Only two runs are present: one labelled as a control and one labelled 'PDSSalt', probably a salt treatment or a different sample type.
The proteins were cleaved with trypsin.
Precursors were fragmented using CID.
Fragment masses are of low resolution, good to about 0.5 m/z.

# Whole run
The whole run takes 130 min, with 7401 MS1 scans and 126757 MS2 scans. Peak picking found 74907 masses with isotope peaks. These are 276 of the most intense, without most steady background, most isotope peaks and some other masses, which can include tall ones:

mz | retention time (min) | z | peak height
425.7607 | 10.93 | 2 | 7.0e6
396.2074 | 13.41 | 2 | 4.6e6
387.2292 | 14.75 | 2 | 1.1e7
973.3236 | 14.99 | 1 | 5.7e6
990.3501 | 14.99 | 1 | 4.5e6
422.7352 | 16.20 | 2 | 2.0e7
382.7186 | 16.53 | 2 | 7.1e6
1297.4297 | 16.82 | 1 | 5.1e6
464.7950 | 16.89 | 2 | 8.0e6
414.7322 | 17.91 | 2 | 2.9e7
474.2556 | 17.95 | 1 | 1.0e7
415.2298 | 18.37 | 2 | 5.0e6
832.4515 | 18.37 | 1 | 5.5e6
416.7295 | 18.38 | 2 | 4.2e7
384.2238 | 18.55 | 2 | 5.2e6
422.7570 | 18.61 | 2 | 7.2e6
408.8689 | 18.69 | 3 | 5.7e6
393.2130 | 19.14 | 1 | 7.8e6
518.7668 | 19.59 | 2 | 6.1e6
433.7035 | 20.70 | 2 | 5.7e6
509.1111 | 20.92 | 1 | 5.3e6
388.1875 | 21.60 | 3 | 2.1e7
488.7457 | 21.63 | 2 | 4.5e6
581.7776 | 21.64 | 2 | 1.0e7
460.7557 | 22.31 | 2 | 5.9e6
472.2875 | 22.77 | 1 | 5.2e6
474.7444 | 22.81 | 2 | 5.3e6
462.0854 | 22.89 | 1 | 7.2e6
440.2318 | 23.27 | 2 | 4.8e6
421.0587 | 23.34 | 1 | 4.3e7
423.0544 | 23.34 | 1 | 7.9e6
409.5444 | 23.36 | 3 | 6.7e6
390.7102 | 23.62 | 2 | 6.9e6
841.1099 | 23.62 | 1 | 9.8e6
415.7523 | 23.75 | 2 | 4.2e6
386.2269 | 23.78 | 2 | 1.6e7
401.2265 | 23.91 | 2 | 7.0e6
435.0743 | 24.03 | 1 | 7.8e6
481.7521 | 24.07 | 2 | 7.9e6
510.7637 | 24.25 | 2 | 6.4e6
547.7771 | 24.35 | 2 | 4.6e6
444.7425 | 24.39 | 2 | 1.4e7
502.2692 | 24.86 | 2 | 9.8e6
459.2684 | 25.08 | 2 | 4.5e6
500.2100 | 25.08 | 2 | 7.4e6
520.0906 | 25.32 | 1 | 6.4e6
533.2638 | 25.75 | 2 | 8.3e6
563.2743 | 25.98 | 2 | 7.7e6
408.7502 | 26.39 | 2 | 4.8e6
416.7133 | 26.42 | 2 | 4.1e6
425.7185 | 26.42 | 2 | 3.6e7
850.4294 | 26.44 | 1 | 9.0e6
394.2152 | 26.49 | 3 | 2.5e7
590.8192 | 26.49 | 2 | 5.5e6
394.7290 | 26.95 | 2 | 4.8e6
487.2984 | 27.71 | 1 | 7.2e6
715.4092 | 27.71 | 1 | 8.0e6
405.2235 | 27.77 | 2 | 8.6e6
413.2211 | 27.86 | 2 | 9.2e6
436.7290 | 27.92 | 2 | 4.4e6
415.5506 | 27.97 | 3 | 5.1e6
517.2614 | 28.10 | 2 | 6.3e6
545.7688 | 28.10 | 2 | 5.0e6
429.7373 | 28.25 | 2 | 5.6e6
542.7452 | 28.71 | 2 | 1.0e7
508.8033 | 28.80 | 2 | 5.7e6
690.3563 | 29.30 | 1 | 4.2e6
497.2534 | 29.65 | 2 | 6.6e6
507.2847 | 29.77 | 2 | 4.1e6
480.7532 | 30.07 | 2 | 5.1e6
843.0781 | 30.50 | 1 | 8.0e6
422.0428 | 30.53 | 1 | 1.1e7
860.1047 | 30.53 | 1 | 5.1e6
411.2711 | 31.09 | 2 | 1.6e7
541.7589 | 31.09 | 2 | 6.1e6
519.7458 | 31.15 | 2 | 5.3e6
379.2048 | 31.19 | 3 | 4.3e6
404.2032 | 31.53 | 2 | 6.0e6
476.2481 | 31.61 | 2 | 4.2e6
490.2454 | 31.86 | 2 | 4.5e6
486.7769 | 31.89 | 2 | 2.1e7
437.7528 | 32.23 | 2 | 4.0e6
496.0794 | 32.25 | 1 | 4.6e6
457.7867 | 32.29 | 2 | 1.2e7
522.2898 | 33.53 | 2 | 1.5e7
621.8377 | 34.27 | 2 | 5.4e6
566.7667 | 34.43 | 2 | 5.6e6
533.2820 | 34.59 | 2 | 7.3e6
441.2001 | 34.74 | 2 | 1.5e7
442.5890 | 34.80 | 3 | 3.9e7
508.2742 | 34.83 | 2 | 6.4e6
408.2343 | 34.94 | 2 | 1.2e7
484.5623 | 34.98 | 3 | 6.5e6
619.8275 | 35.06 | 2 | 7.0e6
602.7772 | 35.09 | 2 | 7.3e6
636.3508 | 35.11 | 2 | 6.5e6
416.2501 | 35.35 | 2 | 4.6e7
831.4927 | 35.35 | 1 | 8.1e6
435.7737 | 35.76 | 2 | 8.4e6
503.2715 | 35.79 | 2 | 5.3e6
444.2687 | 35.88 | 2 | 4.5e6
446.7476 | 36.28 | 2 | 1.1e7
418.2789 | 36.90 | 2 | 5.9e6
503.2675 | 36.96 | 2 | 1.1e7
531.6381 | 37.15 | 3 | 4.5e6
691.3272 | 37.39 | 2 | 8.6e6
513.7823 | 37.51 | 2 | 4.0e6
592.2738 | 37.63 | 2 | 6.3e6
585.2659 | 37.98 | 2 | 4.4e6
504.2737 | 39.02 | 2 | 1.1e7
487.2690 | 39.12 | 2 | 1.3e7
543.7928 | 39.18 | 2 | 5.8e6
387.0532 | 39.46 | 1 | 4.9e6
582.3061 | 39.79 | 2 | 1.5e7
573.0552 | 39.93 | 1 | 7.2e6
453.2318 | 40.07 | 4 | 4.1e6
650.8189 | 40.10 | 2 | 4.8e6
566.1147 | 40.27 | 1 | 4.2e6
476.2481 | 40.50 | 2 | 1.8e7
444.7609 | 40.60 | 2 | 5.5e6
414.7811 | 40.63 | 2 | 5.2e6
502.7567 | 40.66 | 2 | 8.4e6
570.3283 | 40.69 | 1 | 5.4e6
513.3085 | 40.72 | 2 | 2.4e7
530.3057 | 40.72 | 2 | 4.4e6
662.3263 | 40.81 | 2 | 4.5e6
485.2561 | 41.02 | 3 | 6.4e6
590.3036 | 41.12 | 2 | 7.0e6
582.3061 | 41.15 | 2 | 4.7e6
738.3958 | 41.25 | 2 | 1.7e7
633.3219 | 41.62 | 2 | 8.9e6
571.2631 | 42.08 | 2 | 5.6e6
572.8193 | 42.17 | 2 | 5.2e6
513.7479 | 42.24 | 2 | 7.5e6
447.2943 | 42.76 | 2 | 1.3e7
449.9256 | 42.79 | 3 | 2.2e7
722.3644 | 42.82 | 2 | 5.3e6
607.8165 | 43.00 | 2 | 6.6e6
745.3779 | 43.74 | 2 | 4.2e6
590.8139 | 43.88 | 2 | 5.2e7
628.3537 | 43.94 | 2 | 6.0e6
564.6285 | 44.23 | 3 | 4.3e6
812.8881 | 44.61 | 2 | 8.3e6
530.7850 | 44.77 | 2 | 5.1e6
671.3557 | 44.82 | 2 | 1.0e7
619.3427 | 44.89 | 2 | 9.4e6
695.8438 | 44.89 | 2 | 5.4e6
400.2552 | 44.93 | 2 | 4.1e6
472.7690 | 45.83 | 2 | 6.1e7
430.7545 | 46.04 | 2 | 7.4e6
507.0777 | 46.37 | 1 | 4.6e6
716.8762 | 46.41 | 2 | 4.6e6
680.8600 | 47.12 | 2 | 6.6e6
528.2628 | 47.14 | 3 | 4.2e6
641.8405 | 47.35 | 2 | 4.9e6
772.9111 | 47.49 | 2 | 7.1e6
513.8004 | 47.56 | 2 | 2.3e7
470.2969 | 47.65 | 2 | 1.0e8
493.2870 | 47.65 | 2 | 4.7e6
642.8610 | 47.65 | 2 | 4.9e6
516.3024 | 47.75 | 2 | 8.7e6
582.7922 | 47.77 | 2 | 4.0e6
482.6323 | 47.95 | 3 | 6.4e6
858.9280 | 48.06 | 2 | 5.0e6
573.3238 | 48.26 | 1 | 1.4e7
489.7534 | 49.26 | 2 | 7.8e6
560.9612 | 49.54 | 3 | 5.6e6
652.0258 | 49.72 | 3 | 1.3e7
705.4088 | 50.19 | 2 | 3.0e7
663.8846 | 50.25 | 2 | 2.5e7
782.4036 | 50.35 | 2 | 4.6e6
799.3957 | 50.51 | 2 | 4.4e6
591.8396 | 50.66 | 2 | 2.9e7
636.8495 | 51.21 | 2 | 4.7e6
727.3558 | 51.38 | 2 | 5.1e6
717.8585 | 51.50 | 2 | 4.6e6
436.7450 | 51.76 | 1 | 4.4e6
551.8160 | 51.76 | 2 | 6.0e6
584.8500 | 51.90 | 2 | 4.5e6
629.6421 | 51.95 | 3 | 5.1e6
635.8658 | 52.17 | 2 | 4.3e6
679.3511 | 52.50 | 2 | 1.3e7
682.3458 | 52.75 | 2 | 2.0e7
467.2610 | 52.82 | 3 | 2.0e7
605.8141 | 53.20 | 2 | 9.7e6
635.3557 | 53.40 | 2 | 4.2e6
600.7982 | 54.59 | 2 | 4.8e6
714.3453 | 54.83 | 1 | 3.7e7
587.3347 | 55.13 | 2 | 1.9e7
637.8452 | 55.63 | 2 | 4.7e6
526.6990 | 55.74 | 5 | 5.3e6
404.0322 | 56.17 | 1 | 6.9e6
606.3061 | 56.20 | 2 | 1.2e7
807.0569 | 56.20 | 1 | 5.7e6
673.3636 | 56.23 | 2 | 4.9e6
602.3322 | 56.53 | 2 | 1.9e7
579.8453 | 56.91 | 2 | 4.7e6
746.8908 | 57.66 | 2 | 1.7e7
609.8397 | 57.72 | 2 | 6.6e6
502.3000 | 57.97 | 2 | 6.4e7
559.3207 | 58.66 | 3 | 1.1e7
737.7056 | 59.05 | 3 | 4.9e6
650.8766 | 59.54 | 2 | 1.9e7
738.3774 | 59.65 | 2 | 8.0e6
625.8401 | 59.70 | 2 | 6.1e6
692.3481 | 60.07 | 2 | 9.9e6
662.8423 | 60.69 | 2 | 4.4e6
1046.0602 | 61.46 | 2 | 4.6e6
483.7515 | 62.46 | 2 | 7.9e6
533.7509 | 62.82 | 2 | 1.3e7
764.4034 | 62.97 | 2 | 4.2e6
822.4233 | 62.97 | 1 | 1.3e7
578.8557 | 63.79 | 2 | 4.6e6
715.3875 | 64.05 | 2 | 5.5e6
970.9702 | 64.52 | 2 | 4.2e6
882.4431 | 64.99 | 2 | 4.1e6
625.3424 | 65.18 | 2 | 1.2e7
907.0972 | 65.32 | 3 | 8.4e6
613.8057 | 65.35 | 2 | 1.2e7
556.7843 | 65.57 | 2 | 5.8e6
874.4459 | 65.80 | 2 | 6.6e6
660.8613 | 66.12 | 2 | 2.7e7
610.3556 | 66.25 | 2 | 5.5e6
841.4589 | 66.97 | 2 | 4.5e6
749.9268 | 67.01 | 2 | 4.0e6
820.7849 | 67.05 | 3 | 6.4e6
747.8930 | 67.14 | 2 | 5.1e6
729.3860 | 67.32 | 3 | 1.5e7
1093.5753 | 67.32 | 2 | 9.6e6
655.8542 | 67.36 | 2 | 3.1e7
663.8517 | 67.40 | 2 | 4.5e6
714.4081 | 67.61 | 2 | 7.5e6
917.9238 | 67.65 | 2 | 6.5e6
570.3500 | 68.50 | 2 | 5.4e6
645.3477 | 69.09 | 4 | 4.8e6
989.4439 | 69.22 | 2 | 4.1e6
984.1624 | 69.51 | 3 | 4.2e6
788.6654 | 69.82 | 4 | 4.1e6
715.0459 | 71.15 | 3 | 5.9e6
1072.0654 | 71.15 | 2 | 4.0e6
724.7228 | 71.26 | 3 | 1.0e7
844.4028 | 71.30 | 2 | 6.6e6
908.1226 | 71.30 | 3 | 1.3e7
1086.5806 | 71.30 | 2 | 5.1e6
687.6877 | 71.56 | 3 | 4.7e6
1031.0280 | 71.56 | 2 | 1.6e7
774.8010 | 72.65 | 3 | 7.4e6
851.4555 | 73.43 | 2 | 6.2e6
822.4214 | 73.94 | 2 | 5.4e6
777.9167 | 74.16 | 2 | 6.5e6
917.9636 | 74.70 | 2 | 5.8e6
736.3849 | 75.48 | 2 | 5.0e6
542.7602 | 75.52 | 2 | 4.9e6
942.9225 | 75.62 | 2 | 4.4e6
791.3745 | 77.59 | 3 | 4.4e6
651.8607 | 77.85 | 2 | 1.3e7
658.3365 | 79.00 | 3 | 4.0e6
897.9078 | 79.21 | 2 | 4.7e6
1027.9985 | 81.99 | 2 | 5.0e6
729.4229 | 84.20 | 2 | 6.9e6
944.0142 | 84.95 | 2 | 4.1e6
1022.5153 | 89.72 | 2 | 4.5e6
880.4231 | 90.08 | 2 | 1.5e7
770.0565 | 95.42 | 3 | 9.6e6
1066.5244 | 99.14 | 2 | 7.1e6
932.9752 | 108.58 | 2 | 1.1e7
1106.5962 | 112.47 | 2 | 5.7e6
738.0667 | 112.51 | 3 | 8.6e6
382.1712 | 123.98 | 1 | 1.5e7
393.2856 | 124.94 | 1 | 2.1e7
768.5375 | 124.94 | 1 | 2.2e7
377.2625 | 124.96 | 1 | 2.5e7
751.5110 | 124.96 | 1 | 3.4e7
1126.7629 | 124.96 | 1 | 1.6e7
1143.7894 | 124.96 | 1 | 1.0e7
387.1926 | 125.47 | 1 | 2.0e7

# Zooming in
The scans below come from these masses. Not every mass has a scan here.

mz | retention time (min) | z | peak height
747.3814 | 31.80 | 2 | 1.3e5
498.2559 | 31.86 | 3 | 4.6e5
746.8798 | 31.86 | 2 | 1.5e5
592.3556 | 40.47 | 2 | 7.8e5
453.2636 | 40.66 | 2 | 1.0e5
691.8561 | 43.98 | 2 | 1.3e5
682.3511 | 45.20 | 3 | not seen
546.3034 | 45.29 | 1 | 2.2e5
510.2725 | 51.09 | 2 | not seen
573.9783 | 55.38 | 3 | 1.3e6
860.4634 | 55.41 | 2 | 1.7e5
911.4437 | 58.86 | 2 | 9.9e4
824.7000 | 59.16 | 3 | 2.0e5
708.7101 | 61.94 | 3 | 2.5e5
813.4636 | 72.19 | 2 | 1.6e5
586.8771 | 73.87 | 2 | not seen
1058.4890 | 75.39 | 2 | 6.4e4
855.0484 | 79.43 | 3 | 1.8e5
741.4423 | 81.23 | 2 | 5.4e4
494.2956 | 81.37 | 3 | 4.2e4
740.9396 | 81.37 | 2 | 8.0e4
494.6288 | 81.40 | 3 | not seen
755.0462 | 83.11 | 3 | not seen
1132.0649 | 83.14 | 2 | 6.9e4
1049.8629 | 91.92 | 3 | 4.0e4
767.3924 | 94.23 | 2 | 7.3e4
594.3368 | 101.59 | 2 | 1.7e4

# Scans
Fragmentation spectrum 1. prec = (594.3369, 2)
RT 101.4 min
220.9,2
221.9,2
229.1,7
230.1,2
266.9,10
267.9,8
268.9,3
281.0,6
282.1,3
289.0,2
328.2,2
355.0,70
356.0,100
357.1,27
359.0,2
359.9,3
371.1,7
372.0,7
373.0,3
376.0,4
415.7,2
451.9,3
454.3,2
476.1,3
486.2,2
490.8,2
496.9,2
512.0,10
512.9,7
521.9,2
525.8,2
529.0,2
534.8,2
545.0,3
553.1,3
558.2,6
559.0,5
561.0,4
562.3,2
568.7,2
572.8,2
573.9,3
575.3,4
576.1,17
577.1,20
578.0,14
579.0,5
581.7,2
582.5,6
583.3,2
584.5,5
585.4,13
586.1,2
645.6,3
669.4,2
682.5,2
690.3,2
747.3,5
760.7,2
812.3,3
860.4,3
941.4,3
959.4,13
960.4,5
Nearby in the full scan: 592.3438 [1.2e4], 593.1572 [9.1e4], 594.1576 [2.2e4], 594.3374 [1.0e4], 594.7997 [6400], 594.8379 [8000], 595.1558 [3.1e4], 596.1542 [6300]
First choice: DLVLGSGGLFPL
Conf.: more likely than not, 70%
Labelled peaks:
y8+ 747.3
y9+ +L 860.4
b9+ 812.3
y10+ or b10+ 959.4

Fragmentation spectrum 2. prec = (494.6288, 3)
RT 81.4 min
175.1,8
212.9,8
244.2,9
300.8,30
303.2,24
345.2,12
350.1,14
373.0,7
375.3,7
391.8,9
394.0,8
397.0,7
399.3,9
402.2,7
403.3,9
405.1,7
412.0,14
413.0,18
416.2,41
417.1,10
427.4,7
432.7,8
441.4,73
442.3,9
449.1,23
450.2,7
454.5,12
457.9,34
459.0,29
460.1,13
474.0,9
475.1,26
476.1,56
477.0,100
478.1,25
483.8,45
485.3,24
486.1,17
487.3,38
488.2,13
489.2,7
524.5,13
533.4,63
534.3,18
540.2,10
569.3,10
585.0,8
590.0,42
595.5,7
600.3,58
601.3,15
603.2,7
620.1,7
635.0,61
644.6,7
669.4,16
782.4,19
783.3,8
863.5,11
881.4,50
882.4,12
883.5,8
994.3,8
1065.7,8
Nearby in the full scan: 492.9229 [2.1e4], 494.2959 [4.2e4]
First choice: LVTPEELVLALQR via the M+1 peak
Conf.: almost certain, 99%
Labelled peaks:
y1+ +R 175.1
y2+ +Q 303.2
y3+ +L 416.2
y4+ +A 487.3
y4++ 244.2
y5+ +L 600.3
y5++ 300.8
y6++ +V 350.1
y11++ 635.0
b5+ 540.2
b6+ +E 669.4
b7+ +L 782.4
b7++ 391.8
b8+ +V 881.4
b8++ 441.4
b10+ +LA 1065.7
b10++ 533.4
b11++ +L 590.0
y3-NH3+ 399.3
b8-H2O+ 863.5
b10-H2O++ 524.5
y3+ 13C 417.1
y4+ 13C 488.2
y5+ 13C 601.3
b7+ 13C 783.3
b8+ 13C 882.4

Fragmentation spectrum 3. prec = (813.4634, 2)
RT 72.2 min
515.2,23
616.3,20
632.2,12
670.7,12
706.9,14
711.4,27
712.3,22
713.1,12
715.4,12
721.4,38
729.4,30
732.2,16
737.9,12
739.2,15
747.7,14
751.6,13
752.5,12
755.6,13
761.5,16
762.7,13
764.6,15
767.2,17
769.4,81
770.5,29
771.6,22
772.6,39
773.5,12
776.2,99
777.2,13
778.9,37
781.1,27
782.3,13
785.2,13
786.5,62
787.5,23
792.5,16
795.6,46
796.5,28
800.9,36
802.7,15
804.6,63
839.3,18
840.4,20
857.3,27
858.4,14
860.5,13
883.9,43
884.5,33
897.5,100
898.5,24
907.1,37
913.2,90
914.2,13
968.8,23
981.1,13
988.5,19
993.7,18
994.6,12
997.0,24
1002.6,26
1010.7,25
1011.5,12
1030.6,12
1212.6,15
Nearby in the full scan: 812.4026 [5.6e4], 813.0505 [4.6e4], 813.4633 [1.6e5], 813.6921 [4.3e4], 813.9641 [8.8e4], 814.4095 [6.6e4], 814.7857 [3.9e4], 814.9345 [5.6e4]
First choice: LATQSDIGAPLASLLR
Conf.: highly likely, 90%
Labelled peaks:
y7+ 769.4
y9+ +GA 897.5
y10+ +I 1010.7
y12+ +SD 1212.6
y14++ +TQ 721.4
b6+ 616.3
b7+ +I 729.4
b8+ +G 786.5
b7-H2O+ 711.4
b9-H2O+ 839.3
y8+ or b9-NH3+ 840.4
prec-H2O++ 804.6
y7+ 13C 770.5
b8+ 13C 787.5
y9+ 13C 898.5

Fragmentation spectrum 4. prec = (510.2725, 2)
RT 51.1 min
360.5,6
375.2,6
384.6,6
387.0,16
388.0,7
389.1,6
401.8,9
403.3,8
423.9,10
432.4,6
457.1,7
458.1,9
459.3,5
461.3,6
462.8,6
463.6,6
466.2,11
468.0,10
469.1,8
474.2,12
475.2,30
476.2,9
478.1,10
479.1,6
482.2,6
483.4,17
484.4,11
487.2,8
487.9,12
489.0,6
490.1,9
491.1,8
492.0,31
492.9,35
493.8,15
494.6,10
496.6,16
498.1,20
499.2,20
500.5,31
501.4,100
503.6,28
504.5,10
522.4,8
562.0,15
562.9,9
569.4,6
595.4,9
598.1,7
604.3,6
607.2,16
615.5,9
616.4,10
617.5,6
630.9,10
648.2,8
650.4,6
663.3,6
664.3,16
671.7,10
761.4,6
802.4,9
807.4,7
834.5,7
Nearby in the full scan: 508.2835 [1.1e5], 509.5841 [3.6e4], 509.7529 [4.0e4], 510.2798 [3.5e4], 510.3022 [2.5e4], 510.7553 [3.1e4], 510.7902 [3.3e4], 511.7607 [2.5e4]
First choice: none found

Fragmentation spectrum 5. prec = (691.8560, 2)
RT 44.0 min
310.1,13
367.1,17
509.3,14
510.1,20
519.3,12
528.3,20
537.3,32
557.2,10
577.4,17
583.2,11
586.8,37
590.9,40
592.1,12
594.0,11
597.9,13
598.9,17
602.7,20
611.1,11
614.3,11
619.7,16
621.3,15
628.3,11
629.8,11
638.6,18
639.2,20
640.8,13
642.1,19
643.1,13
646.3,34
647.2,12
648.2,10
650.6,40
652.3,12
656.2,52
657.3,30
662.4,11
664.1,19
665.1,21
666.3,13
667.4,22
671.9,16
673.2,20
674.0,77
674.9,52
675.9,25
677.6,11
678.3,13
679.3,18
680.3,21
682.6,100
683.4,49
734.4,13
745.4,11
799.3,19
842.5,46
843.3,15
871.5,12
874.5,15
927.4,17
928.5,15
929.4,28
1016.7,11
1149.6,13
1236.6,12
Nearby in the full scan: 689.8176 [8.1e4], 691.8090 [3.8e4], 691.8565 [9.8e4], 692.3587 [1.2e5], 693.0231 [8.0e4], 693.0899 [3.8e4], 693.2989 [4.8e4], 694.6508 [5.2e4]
First choice: (pyro)-QVVGSSPVHFQSK
Conf.: almost certain, 99%
Labelled peaks:
y4+ 509.3
y5+ +H 646.3
y6+ +V 745.4
y7+ +P 842.5
y8+ +S 929.4
y10++ +GS 537.3
y11++ +V 586.8
b3+ +(pyro)-QVV 310.1
b4+ +G 367.1
b9+ 874.5
b11+ +FQ 1149.6
b12+ +S 1236.6
y5-H2O+ 628.3
b7-NH3+ 621.3
prec-H2O++ 682.6
y5+ 13C 647.2
y7+ 13C 843.3

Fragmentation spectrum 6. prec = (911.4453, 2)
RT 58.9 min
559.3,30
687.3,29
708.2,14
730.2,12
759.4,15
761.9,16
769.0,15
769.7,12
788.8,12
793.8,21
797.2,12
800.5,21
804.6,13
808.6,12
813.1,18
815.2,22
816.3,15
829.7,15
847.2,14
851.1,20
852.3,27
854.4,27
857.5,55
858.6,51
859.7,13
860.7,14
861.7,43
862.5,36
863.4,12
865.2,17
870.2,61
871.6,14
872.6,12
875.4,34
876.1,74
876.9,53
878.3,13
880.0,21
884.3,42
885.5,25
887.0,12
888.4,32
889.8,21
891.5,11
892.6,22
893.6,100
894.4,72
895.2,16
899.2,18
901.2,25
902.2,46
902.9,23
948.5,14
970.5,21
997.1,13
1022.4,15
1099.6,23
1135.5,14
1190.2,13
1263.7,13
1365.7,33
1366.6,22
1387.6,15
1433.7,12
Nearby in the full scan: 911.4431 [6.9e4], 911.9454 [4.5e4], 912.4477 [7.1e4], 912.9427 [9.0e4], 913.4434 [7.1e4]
First choice: YAEAC(cam)QELGLQGIDVR
Conf.: almost certain, 99%
Labelled peaks:
y5+ 559.3
y6+ +Q 687.3
y7+ +L 800.5
y8+ +G 857.5
y9+ +L 970.5
y10+ +E 1099.6
y12+ +C(cam)Q 1387.6
b7+ 852.3
b9+ +LG 1022.4
b10+ +L 1135.5
b13+ +QGI 1433.7
prec-H2O++ 902.2

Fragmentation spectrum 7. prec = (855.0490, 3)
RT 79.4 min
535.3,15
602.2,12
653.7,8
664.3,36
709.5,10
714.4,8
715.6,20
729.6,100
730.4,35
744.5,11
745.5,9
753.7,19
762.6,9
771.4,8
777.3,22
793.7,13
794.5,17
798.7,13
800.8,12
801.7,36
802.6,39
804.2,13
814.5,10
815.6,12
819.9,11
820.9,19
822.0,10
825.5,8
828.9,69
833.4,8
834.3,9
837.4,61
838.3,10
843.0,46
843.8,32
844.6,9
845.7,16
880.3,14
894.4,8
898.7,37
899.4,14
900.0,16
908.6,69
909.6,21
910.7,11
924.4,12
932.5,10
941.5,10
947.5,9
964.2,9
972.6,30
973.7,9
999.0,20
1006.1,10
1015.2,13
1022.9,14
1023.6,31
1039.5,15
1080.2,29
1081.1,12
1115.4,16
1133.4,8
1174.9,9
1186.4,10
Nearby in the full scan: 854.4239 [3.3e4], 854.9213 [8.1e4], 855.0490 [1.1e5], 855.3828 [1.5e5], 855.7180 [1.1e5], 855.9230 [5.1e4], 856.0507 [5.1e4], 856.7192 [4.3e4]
First choice: ESGMNTQGGDRPFFDFLESC(cam)LR
Conf.: almost certain, 99%
Labelled peaks:
y4+ 535.3
y5+ +E 664.3
y7+ +FL 924.4
y8+ +D 1039.5
y9+ +F 1186.4
y15++ 908.6
y16++ +Q 972.6
y18++ +NT 1080.2
b11+ 1133.4
b18++ 1015.2
b6-H2O+ 602.2
y6+ or a8+ 777.3

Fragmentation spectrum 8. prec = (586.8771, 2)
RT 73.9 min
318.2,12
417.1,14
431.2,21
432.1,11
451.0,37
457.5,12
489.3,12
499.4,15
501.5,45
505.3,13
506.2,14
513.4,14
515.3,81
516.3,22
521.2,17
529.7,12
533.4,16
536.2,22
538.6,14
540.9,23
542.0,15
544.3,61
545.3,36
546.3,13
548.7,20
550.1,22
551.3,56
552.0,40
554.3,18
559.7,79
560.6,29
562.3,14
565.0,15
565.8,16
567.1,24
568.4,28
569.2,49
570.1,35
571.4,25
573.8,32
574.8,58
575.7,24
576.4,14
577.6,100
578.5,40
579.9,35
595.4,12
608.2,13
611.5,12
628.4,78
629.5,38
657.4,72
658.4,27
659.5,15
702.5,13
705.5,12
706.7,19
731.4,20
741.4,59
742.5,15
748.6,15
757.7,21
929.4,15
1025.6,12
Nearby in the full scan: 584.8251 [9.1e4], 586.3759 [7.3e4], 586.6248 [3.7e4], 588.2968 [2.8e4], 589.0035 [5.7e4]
First choice: AVFLLLPSALK via the M+1 peak
Conf.: almost certain, 99%
Labelled peaks:
y5+ 515.3
y6+ +L 628.4
y7+ +L 741.4
y9++ +FL 501.5
y10++ +V 551.3
b3+ +AVF 318.2
b4+ +L 431.2
b5+ +L 544.3
b6+ +L 657.4
b10+ 1025.6
prec-H2O++ 577.6
y5+ 13C 516.3
y6+ 13C 629.5
b6+ 13C 658.4
y7+ 13C 742.5

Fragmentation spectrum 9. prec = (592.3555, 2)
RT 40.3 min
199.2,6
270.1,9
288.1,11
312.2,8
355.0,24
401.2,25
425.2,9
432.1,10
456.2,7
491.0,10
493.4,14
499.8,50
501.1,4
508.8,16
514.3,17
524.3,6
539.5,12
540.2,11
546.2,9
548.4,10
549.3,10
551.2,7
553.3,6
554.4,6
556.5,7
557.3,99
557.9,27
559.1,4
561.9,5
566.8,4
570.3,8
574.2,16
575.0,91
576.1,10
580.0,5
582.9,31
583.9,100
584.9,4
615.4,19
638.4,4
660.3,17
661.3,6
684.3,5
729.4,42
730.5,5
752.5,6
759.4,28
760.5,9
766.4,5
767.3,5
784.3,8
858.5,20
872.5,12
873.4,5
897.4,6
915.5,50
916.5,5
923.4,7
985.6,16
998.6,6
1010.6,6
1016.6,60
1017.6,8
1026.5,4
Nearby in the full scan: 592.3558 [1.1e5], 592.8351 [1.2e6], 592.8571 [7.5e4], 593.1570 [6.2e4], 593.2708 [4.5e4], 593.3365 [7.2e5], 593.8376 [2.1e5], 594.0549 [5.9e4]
First choice: VVLIVNNPTSK
Conf.: almost certain, 99%
Labelled peaks:
y4+ 432.1
y5+ +N 546.2
y6+ +N 660.3
y7+ +V 759.4
y8+ +I 872.5
y9+ +L 985.6
y9++ 493.4
b2+ +VV 199.2
b3+ +L 312.2
b4+ +I 425.2
b5+ +V 524.3
b6+ +N 638.4
b7+ +N 752.5
prec-H2O++ 582.9
y6+ 13C 661.3
y7+ 13C 760.5
y8+ 13C 873.4

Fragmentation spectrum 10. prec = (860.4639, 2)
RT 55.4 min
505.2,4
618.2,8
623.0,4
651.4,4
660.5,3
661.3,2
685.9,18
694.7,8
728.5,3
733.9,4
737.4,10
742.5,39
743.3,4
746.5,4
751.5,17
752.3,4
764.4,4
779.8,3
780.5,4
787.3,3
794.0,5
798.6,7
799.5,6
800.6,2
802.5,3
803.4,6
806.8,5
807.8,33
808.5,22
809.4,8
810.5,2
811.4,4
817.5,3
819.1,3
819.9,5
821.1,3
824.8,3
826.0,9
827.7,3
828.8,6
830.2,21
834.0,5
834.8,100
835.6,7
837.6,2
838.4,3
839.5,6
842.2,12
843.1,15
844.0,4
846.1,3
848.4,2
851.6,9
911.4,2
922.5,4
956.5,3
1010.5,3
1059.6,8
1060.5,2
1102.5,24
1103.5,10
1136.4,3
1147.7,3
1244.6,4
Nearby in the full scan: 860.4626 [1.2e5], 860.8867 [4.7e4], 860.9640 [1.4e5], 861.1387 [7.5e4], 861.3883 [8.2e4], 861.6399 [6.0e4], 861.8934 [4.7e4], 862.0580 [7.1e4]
First choice: NIMLTHVLHGQGSIIS
Conf.: almost certain, 99%
Labelled peaks:
y9+ 911.4
y10+ +V 1010.5
y11+ +H 1147.7
b8+ 922.5
b9+ +H 1059.6
b11+ +GQ 1244.6
b14++ +GSI 751.5
b15++ +I 807.8
b14-H2O++ 742.5
prec-H2O++ 851.6
b9+ 13C 1060.5

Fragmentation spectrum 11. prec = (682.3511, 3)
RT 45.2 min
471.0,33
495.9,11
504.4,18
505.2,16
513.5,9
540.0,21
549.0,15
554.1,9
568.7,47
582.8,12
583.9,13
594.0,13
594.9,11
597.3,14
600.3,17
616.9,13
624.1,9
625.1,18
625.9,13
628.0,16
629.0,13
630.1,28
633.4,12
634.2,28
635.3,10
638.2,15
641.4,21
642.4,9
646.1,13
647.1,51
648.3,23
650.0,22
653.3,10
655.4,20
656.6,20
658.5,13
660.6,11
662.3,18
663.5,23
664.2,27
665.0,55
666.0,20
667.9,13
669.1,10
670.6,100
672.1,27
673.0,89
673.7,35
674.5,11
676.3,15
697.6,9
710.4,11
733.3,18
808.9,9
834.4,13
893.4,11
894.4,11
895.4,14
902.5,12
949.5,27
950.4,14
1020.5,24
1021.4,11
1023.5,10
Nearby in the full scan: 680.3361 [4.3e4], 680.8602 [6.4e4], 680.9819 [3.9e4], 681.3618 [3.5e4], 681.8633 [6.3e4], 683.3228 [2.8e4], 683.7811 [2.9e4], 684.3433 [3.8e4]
First choice: QIAKPGDTTIADTVEASAEK
Conf.: almost certain, 99%
Labelled peaks:
y6+ 634.2
y7+ +V 733.3
y8+ +T 834.4
y9+ +D 949.5
y10+ +A 1020.5
y18++ 902.5
b7+ 710.4
b10++ +TTI 513.5
b11++ +A 549.0
y6+ 13C 635.3
y9+ 13C 950.4
y10+ 13C 1021.4

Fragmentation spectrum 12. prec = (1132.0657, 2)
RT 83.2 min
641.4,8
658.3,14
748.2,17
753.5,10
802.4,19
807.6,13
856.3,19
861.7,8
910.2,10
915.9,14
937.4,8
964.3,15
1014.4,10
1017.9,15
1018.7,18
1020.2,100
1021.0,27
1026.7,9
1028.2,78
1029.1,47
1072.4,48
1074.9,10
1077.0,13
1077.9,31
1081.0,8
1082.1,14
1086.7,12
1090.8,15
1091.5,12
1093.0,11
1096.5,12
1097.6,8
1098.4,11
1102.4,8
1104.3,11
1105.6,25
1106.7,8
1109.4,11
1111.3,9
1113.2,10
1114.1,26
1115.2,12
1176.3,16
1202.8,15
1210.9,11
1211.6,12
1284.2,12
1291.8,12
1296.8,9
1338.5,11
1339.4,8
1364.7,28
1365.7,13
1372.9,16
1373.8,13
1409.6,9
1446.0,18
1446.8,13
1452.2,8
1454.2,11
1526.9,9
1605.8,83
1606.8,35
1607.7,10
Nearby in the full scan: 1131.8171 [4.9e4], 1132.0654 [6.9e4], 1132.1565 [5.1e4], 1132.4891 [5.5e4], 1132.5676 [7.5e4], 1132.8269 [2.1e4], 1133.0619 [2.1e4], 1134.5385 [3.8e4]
First choice: NPFGEIPVLEDGDLTLYQSR
Conf.: highly likely, 90%
Labelled peaks:
y11+ 1296.8
y12+ +L 1409.6
y14+ +PV 1605.8
y18++ 1026.7
b6+ 658.3
b10+ 1096.5
b11+ +D 1211.6
b6-NH3+ 641.4
b10+ 13C 1097.6
y14+ 13C 1606.8

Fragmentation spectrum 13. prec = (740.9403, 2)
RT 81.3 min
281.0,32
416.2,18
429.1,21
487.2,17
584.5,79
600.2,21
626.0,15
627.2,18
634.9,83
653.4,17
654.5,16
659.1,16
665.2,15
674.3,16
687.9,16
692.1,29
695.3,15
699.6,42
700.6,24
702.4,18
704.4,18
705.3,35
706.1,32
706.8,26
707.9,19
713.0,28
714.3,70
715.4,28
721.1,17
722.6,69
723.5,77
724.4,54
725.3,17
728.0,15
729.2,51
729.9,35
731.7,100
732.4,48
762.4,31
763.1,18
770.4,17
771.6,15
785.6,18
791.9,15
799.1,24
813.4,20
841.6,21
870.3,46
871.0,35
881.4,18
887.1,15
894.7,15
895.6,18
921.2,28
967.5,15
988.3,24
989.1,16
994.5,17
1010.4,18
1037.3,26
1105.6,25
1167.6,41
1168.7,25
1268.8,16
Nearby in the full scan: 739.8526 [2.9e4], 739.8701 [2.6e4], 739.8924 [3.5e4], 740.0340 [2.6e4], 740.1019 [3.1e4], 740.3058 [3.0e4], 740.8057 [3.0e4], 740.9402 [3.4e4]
First choice: LVTPEELVLALQR
Conf.: almost certain, 99%
Labelled peaks:
y3+ +LQR 416.2
y4+ +A 487.2
y5+ +L 600.2
y6+ +V 699.6
y10+ 1167.6
y10++ 584.5
y11+ +T 1268.8
y11++ 634.9
b8+ 881.4
b9+ +L 994.5
prec-H2O++ 731.7
y6+ 13C 700.6
y10+ 13C 1168.7

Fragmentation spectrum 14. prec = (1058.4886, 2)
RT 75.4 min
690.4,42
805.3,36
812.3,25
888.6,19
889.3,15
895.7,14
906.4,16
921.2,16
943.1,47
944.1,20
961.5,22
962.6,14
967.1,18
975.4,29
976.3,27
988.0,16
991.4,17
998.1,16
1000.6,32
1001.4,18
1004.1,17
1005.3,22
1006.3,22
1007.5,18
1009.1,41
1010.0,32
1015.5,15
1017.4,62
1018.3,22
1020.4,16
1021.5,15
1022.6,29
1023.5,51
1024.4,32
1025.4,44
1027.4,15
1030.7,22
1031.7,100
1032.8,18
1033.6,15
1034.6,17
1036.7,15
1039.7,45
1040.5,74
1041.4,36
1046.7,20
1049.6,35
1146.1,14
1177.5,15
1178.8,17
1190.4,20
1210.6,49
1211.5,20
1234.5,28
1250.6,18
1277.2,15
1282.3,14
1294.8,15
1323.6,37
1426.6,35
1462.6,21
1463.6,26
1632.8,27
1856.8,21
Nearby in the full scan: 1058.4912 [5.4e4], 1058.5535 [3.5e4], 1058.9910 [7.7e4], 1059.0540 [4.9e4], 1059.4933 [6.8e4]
First choice: GLENTDYLC(cam)NMDPYAVLK
Conf.: highly likely, 90%
Labelled peaks:
y6+ 690.4
y7+ +D 805.3
y10+ +C(cam)NM 1210.6
y11+ +L 1323.6
b8+ 906.4
b12+ 1426.6
b16+ 1856.8
prec-H2O++ 1049.6
y10+ 13C 1211.5

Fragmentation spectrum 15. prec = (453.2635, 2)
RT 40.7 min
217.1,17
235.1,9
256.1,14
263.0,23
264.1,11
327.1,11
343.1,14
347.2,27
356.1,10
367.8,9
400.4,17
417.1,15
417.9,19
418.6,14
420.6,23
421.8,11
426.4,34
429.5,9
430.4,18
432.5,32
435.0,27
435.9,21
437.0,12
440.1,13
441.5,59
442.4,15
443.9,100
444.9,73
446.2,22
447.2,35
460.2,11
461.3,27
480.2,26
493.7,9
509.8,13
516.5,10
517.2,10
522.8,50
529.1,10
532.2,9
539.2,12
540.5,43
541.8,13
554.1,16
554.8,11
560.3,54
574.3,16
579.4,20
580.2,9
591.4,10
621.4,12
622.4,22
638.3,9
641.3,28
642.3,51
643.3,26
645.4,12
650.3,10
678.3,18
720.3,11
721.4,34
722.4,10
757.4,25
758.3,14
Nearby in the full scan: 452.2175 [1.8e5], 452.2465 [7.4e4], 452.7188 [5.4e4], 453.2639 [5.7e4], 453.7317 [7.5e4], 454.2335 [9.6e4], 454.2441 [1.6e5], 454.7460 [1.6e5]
First choice: ALAAVSAFR
Conf.: highly likely, 90%
Lower-ranked matches: ALAAFKER - less likely, 5%
Another sequence also explains some of the peaks.
Labelled peaks, taking the likeliest candidate:
y4+ 480.2
y5+ +V 579.4
y6+ +A 650.3
y7+ +A 721.4
b3+ +ALA 256.1
b4+ +A 327.1
b5+ +V 426.4
prec-H2O++ 443.9
y5+ 13C 580.2
y7+ 13C 722.4

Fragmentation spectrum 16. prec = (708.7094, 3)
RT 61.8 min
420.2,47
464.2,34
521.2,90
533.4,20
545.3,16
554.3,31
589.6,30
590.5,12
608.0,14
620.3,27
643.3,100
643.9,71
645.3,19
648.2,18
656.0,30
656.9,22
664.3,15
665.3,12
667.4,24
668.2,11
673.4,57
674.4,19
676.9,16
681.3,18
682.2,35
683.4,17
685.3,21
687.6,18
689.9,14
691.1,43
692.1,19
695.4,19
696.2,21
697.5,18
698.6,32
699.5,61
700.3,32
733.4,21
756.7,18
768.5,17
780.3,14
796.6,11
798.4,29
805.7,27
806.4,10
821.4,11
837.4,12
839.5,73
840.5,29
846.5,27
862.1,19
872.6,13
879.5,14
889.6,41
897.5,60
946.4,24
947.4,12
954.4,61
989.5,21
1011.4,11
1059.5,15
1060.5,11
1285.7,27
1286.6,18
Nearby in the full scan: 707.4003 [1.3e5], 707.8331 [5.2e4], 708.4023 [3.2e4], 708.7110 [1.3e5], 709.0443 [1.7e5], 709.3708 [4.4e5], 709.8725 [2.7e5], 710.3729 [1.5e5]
First choice: SSVRPALQPEIDLEELEAK
Conf.: highly likely, 90%
Labelled peaks:
y5+ 589.6
y8+ +DLE 946.4
y9+ +I 1059.5
y11+ +PE 1285.7
y11++ 643.3
b8+ 839.5
b8++ 420.2
b10++ +PE 533.4
b14++ 768.5
b16++ +EL 889.6
b17++ +E 954.4
b18++ +A 989.5
b8-H2O+ 821.4
y5+ 13C 590.5
b8+ 13C 840.5
y8+ 13C 947.4
y9+ 13C 1060.5
y11+ 13C 1286.6

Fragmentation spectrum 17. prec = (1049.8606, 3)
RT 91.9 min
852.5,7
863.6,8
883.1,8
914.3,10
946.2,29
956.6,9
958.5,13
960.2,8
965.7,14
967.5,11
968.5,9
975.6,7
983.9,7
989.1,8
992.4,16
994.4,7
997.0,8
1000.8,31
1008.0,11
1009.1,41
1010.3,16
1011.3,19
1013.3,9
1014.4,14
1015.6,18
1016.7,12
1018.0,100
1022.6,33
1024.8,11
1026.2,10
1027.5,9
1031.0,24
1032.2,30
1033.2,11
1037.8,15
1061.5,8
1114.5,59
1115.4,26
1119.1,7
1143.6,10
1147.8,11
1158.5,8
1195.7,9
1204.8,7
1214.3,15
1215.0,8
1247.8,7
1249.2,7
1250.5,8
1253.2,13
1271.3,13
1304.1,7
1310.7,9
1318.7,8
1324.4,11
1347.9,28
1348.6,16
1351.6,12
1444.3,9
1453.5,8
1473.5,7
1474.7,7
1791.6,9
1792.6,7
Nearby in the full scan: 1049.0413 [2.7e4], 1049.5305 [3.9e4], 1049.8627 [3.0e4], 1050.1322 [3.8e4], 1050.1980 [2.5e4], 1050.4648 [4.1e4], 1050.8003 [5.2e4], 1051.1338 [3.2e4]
First choice: LSSQSLSGTLSGDIQSLSELQYLDLSYNK via the M+1 peak
Conf.: about even, 60%
Labelled peaks:
y7+ 852.5
y8+ +Y 1015.6
b11+ 1061.5
b15+ 1474.7
b19++ 946.2
b23++ 1204.8
b25++ +DL 1318.7
b23-H2O++ 1195.7
b24-H2O++ 1253.2
y9+ or y20++ 1143.6
y8+ 13C 1016.7

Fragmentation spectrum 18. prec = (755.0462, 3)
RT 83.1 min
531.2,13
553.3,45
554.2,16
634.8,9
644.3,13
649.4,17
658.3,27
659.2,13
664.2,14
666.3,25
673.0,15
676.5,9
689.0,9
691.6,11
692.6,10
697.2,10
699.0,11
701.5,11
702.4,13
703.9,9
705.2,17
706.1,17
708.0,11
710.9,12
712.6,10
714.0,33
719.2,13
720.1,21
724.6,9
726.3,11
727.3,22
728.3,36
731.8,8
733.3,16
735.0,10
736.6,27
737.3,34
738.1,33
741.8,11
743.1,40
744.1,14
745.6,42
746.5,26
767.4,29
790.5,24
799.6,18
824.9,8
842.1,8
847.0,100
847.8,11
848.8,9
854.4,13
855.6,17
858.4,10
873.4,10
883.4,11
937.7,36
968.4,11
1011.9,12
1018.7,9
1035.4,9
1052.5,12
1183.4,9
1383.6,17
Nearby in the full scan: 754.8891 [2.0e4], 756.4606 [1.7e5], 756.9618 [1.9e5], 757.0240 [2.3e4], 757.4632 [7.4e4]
First choice: NPFGEIPVLEDGDLTLYQSR
Conf.: highly likely, 90%
Labelled peaks:
y4+ 553.3
y5+ +L 666.3
y6+ +T 767.4
y9+ +GDL 1052.5
b6+ 658.3
b8+ +PV 854.4
b12++ 634.8
b13+ +D 1383.6
b15++ +LT 799.6
b17++ +LY 937.7
b7-H2O+ 737.3
b15-H2O++ 790.5
b16-H2O++ 847.0
a7+ 727.3
y4+ 13C 554.2
b6+ 13C 659.2

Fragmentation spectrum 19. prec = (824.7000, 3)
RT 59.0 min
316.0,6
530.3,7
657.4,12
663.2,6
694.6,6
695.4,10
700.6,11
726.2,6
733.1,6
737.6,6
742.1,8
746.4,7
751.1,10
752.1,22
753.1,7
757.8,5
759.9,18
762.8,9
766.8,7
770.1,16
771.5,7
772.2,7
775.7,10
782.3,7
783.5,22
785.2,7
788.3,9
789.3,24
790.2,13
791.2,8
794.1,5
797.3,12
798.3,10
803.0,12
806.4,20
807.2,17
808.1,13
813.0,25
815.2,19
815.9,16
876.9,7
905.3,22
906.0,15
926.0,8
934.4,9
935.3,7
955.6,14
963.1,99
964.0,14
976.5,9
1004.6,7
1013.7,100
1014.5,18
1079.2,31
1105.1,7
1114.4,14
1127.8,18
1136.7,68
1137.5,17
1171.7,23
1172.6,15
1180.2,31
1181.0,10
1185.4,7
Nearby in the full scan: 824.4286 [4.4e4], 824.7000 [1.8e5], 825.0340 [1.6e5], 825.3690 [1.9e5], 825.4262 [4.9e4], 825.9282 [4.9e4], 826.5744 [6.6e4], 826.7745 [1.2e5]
First choice: ISDMTN(deam)GDVAANSYHLYEEDVK
Conf.: highly likely, 95%
Labelled peaks:
y6+ 782.3
y13++ 770.1
y15++ +DV 876.9
y16++ +G 905.3
y17++ +N(deam) 963.1
y18++ +T 1013.7
y19++ +M 1079.2
y20++ +D 1136.7
y21++ +S 1180.2
b3+ +ISD 316.0
b6+ +MTN(deam) 663.2
b9+ +GDV 934.4
b15++ 789.3
b20++ 1114.4
y18-H2O++ 1004.6
b20-H2O++ 1105.1
b9+ 13C 935.3

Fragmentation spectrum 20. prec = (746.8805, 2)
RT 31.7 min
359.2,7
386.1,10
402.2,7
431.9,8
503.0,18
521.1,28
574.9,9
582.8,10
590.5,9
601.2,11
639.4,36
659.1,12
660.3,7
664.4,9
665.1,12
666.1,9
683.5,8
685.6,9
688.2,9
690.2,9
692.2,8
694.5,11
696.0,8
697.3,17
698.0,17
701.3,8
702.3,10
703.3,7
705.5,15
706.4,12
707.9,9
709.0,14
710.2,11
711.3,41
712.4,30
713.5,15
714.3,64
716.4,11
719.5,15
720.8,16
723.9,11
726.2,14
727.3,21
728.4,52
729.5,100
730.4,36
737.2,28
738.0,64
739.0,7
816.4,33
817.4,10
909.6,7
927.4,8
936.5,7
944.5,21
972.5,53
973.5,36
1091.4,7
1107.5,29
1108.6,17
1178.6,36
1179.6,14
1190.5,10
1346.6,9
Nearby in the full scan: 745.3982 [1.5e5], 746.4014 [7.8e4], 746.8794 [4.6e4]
First choice: NTVAYQGGYHVGVK
Conf.: almost certain, 99%
Labelled peaks:
y4+ 402.2
y6+ +YH 702.3
y8+ +GG 816.4
y9+ +Q 944.5
y10+ +Y 1107.5
y11+ +A 1178.6
y12++ +V 639.4
b4+ 386.1
b10+ 1091.4
b11+ +V 1190.5
b13+ +GV 1346.6
y9-NH3+ 927.4
b7-H2O+ 716.4
b9-H2O+ 936.5
prec-H2O++ 738.0
y8+ 13C 817.4
y10+ 13C 1108.6
y11+ 13C 1179.6

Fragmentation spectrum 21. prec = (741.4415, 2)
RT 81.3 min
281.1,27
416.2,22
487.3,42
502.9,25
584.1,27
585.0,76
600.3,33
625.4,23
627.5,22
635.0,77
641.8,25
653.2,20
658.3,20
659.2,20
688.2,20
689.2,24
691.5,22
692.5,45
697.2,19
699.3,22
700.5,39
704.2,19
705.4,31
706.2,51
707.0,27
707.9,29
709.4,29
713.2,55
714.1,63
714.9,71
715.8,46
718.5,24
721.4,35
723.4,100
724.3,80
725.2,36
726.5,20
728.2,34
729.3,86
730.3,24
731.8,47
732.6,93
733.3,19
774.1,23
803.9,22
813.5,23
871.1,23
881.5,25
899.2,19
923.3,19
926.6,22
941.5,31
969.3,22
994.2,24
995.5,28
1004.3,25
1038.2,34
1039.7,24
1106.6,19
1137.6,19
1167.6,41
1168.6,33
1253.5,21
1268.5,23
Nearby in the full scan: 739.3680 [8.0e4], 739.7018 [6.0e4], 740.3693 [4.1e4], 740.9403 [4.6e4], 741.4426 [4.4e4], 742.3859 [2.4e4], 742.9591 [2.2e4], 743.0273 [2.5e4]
First choice: LVTPEELVLALQR via the M+1 peak
Conf.: almost certain, 99%
Labelled peaks:
y3+ +LQR 416.2
y4+ +A 487.3
y5+ +L 600.3
y6+ +V 699.3
y8+ +EL 941.5
y10+ +PE 1167.6
y11+ +T 1268.5
y11++ 635.0
b8+ 881.5
prec-H2O++ 731.8
y10+ 13C 1168.6

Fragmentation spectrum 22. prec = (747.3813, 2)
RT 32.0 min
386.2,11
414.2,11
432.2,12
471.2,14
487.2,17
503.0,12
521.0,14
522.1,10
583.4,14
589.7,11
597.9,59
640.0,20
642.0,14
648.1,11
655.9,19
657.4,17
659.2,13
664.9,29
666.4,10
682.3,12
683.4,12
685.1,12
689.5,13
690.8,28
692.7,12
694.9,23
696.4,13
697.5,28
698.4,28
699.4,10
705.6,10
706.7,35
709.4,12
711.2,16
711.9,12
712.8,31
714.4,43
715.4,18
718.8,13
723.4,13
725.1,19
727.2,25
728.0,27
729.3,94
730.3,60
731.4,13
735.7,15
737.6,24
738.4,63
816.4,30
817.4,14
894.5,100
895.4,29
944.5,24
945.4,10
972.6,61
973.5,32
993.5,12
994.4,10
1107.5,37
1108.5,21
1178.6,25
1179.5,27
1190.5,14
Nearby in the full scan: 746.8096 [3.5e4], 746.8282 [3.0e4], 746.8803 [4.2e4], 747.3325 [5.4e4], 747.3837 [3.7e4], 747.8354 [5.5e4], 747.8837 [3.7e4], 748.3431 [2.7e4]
First choice: NTVAYQGGYHVGVK via the M+1 peak
Conf.: about even, 60%
Labelled peaks:
y8+ 816.4
y9+ +Q 944.5
y10+ +Y 1107.5
y11+ +A 1178.6
b4+ 386.2
b11+ 1190.5
b6-H2O+ 659.2
prec-H2O++ 738.4
y8+ 13C 817.4
y9+ 13C 945.4
y10+ 13C 1108.5

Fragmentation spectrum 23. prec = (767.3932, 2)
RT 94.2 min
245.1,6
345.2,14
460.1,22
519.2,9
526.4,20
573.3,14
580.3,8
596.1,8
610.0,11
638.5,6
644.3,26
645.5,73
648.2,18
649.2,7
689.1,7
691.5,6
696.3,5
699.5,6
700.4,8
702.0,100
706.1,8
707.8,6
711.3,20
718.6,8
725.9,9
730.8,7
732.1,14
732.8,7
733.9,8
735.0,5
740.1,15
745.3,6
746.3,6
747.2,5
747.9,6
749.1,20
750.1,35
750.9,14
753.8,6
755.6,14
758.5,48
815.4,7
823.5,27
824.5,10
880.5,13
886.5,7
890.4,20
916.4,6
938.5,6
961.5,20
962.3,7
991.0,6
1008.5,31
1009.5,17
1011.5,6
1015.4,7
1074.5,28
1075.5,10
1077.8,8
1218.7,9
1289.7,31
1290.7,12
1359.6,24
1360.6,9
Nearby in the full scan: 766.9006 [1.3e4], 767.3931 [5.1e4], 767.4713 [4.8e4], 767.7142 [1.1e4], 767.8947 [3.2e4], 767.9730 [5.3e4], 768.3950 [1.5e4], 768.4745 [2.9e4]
First choice: (ac)-SEFLELEALDGIR
Conf.: almost certain, 99%
Labelled peaks:
y3+ +GIR 345.2
y4+ +D 460.1
y5+ +L 573.3
y6+ +A 644.3
y8+ +LE 886.5
y9+ +E 1015.4
y11++ +FL 638.5
b4+ 519.2
b5+ +E 648.2
b7+ +LE 890.4
b8+ +A 961.5
b9+ +L 1074.5
b12+ +DGI 1359.6
prec-H2O++ 758.5
b5+ 13C 649.2
b8+ 13C 962.3
b9+ 13C 1075.5
b12+ 13C 1360.6

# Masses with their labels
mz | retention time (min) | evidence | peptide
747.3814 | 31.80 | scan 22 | NTVAYQGGYHVGVK via the M+1 peak (uncertain)
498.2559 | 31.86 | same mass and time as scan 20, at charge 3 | NTVAYQGGYHVGVK
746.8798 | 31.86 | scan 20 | NTVAYQGGYHVGVK
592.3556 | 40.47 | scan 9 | VVLIVNNPTSK
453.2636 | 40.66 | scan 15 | ALAAVSAFR
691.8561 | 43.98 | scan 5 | (pyro)-QVVGSSPVHFQSK
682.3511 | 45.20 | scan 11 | QIAKPGDTTIADTVEASAEK
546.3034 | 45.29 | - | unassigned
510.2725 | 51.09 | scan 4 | unassigned
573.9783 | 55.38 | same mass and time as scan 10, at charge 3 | NIMLTHVLHGQGSIIS
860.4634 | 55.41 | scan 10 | NIMLTHVLHGQGSIIS
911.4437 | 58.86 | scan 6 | YAEAC(cam)QELGLQGIDVR
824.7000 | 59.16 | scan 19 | ISDMTN(deam)GDVAANSYHLYEEDVK
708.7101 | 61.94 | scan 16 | SSVRPALQPEIDLEELEAK
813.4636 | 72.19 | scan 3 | LATQSDIGAPLASLLR
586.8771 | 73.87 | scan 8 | AVFLLLPSALK via the M+1 peak
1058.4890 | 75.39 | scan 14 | GLENTDYLC(cam)NMDPYAVLK
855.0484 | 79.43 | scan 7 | ESGMNTQGGDRPFFDFLESC(cam)LR
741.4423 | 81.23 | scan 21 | LVTPEELVLALQR via the M+1 peak
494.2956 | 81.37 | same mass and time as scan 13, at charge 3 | LVTPEELVLALQR
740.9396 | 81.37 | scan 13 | LVTPEELVLALQR
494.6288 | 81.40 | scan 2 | LVTPEELVLALQR via the M+1 peak
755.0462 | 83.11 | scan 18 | NPFGEIPVLEDGDLTLYQSR
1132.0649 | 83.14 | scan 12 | NPFGEIPVLEDGDLTLYQSR
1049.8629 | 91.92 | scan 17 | LSSQSLSGTLSGDIQSLSELQYLDLSYNK via the M+1 peak (uncertain)
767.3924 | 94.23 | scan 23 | (ac)-SEFLELEALDGIR
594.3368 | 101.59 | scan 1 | DLVLGSGGLFPL (uncertain)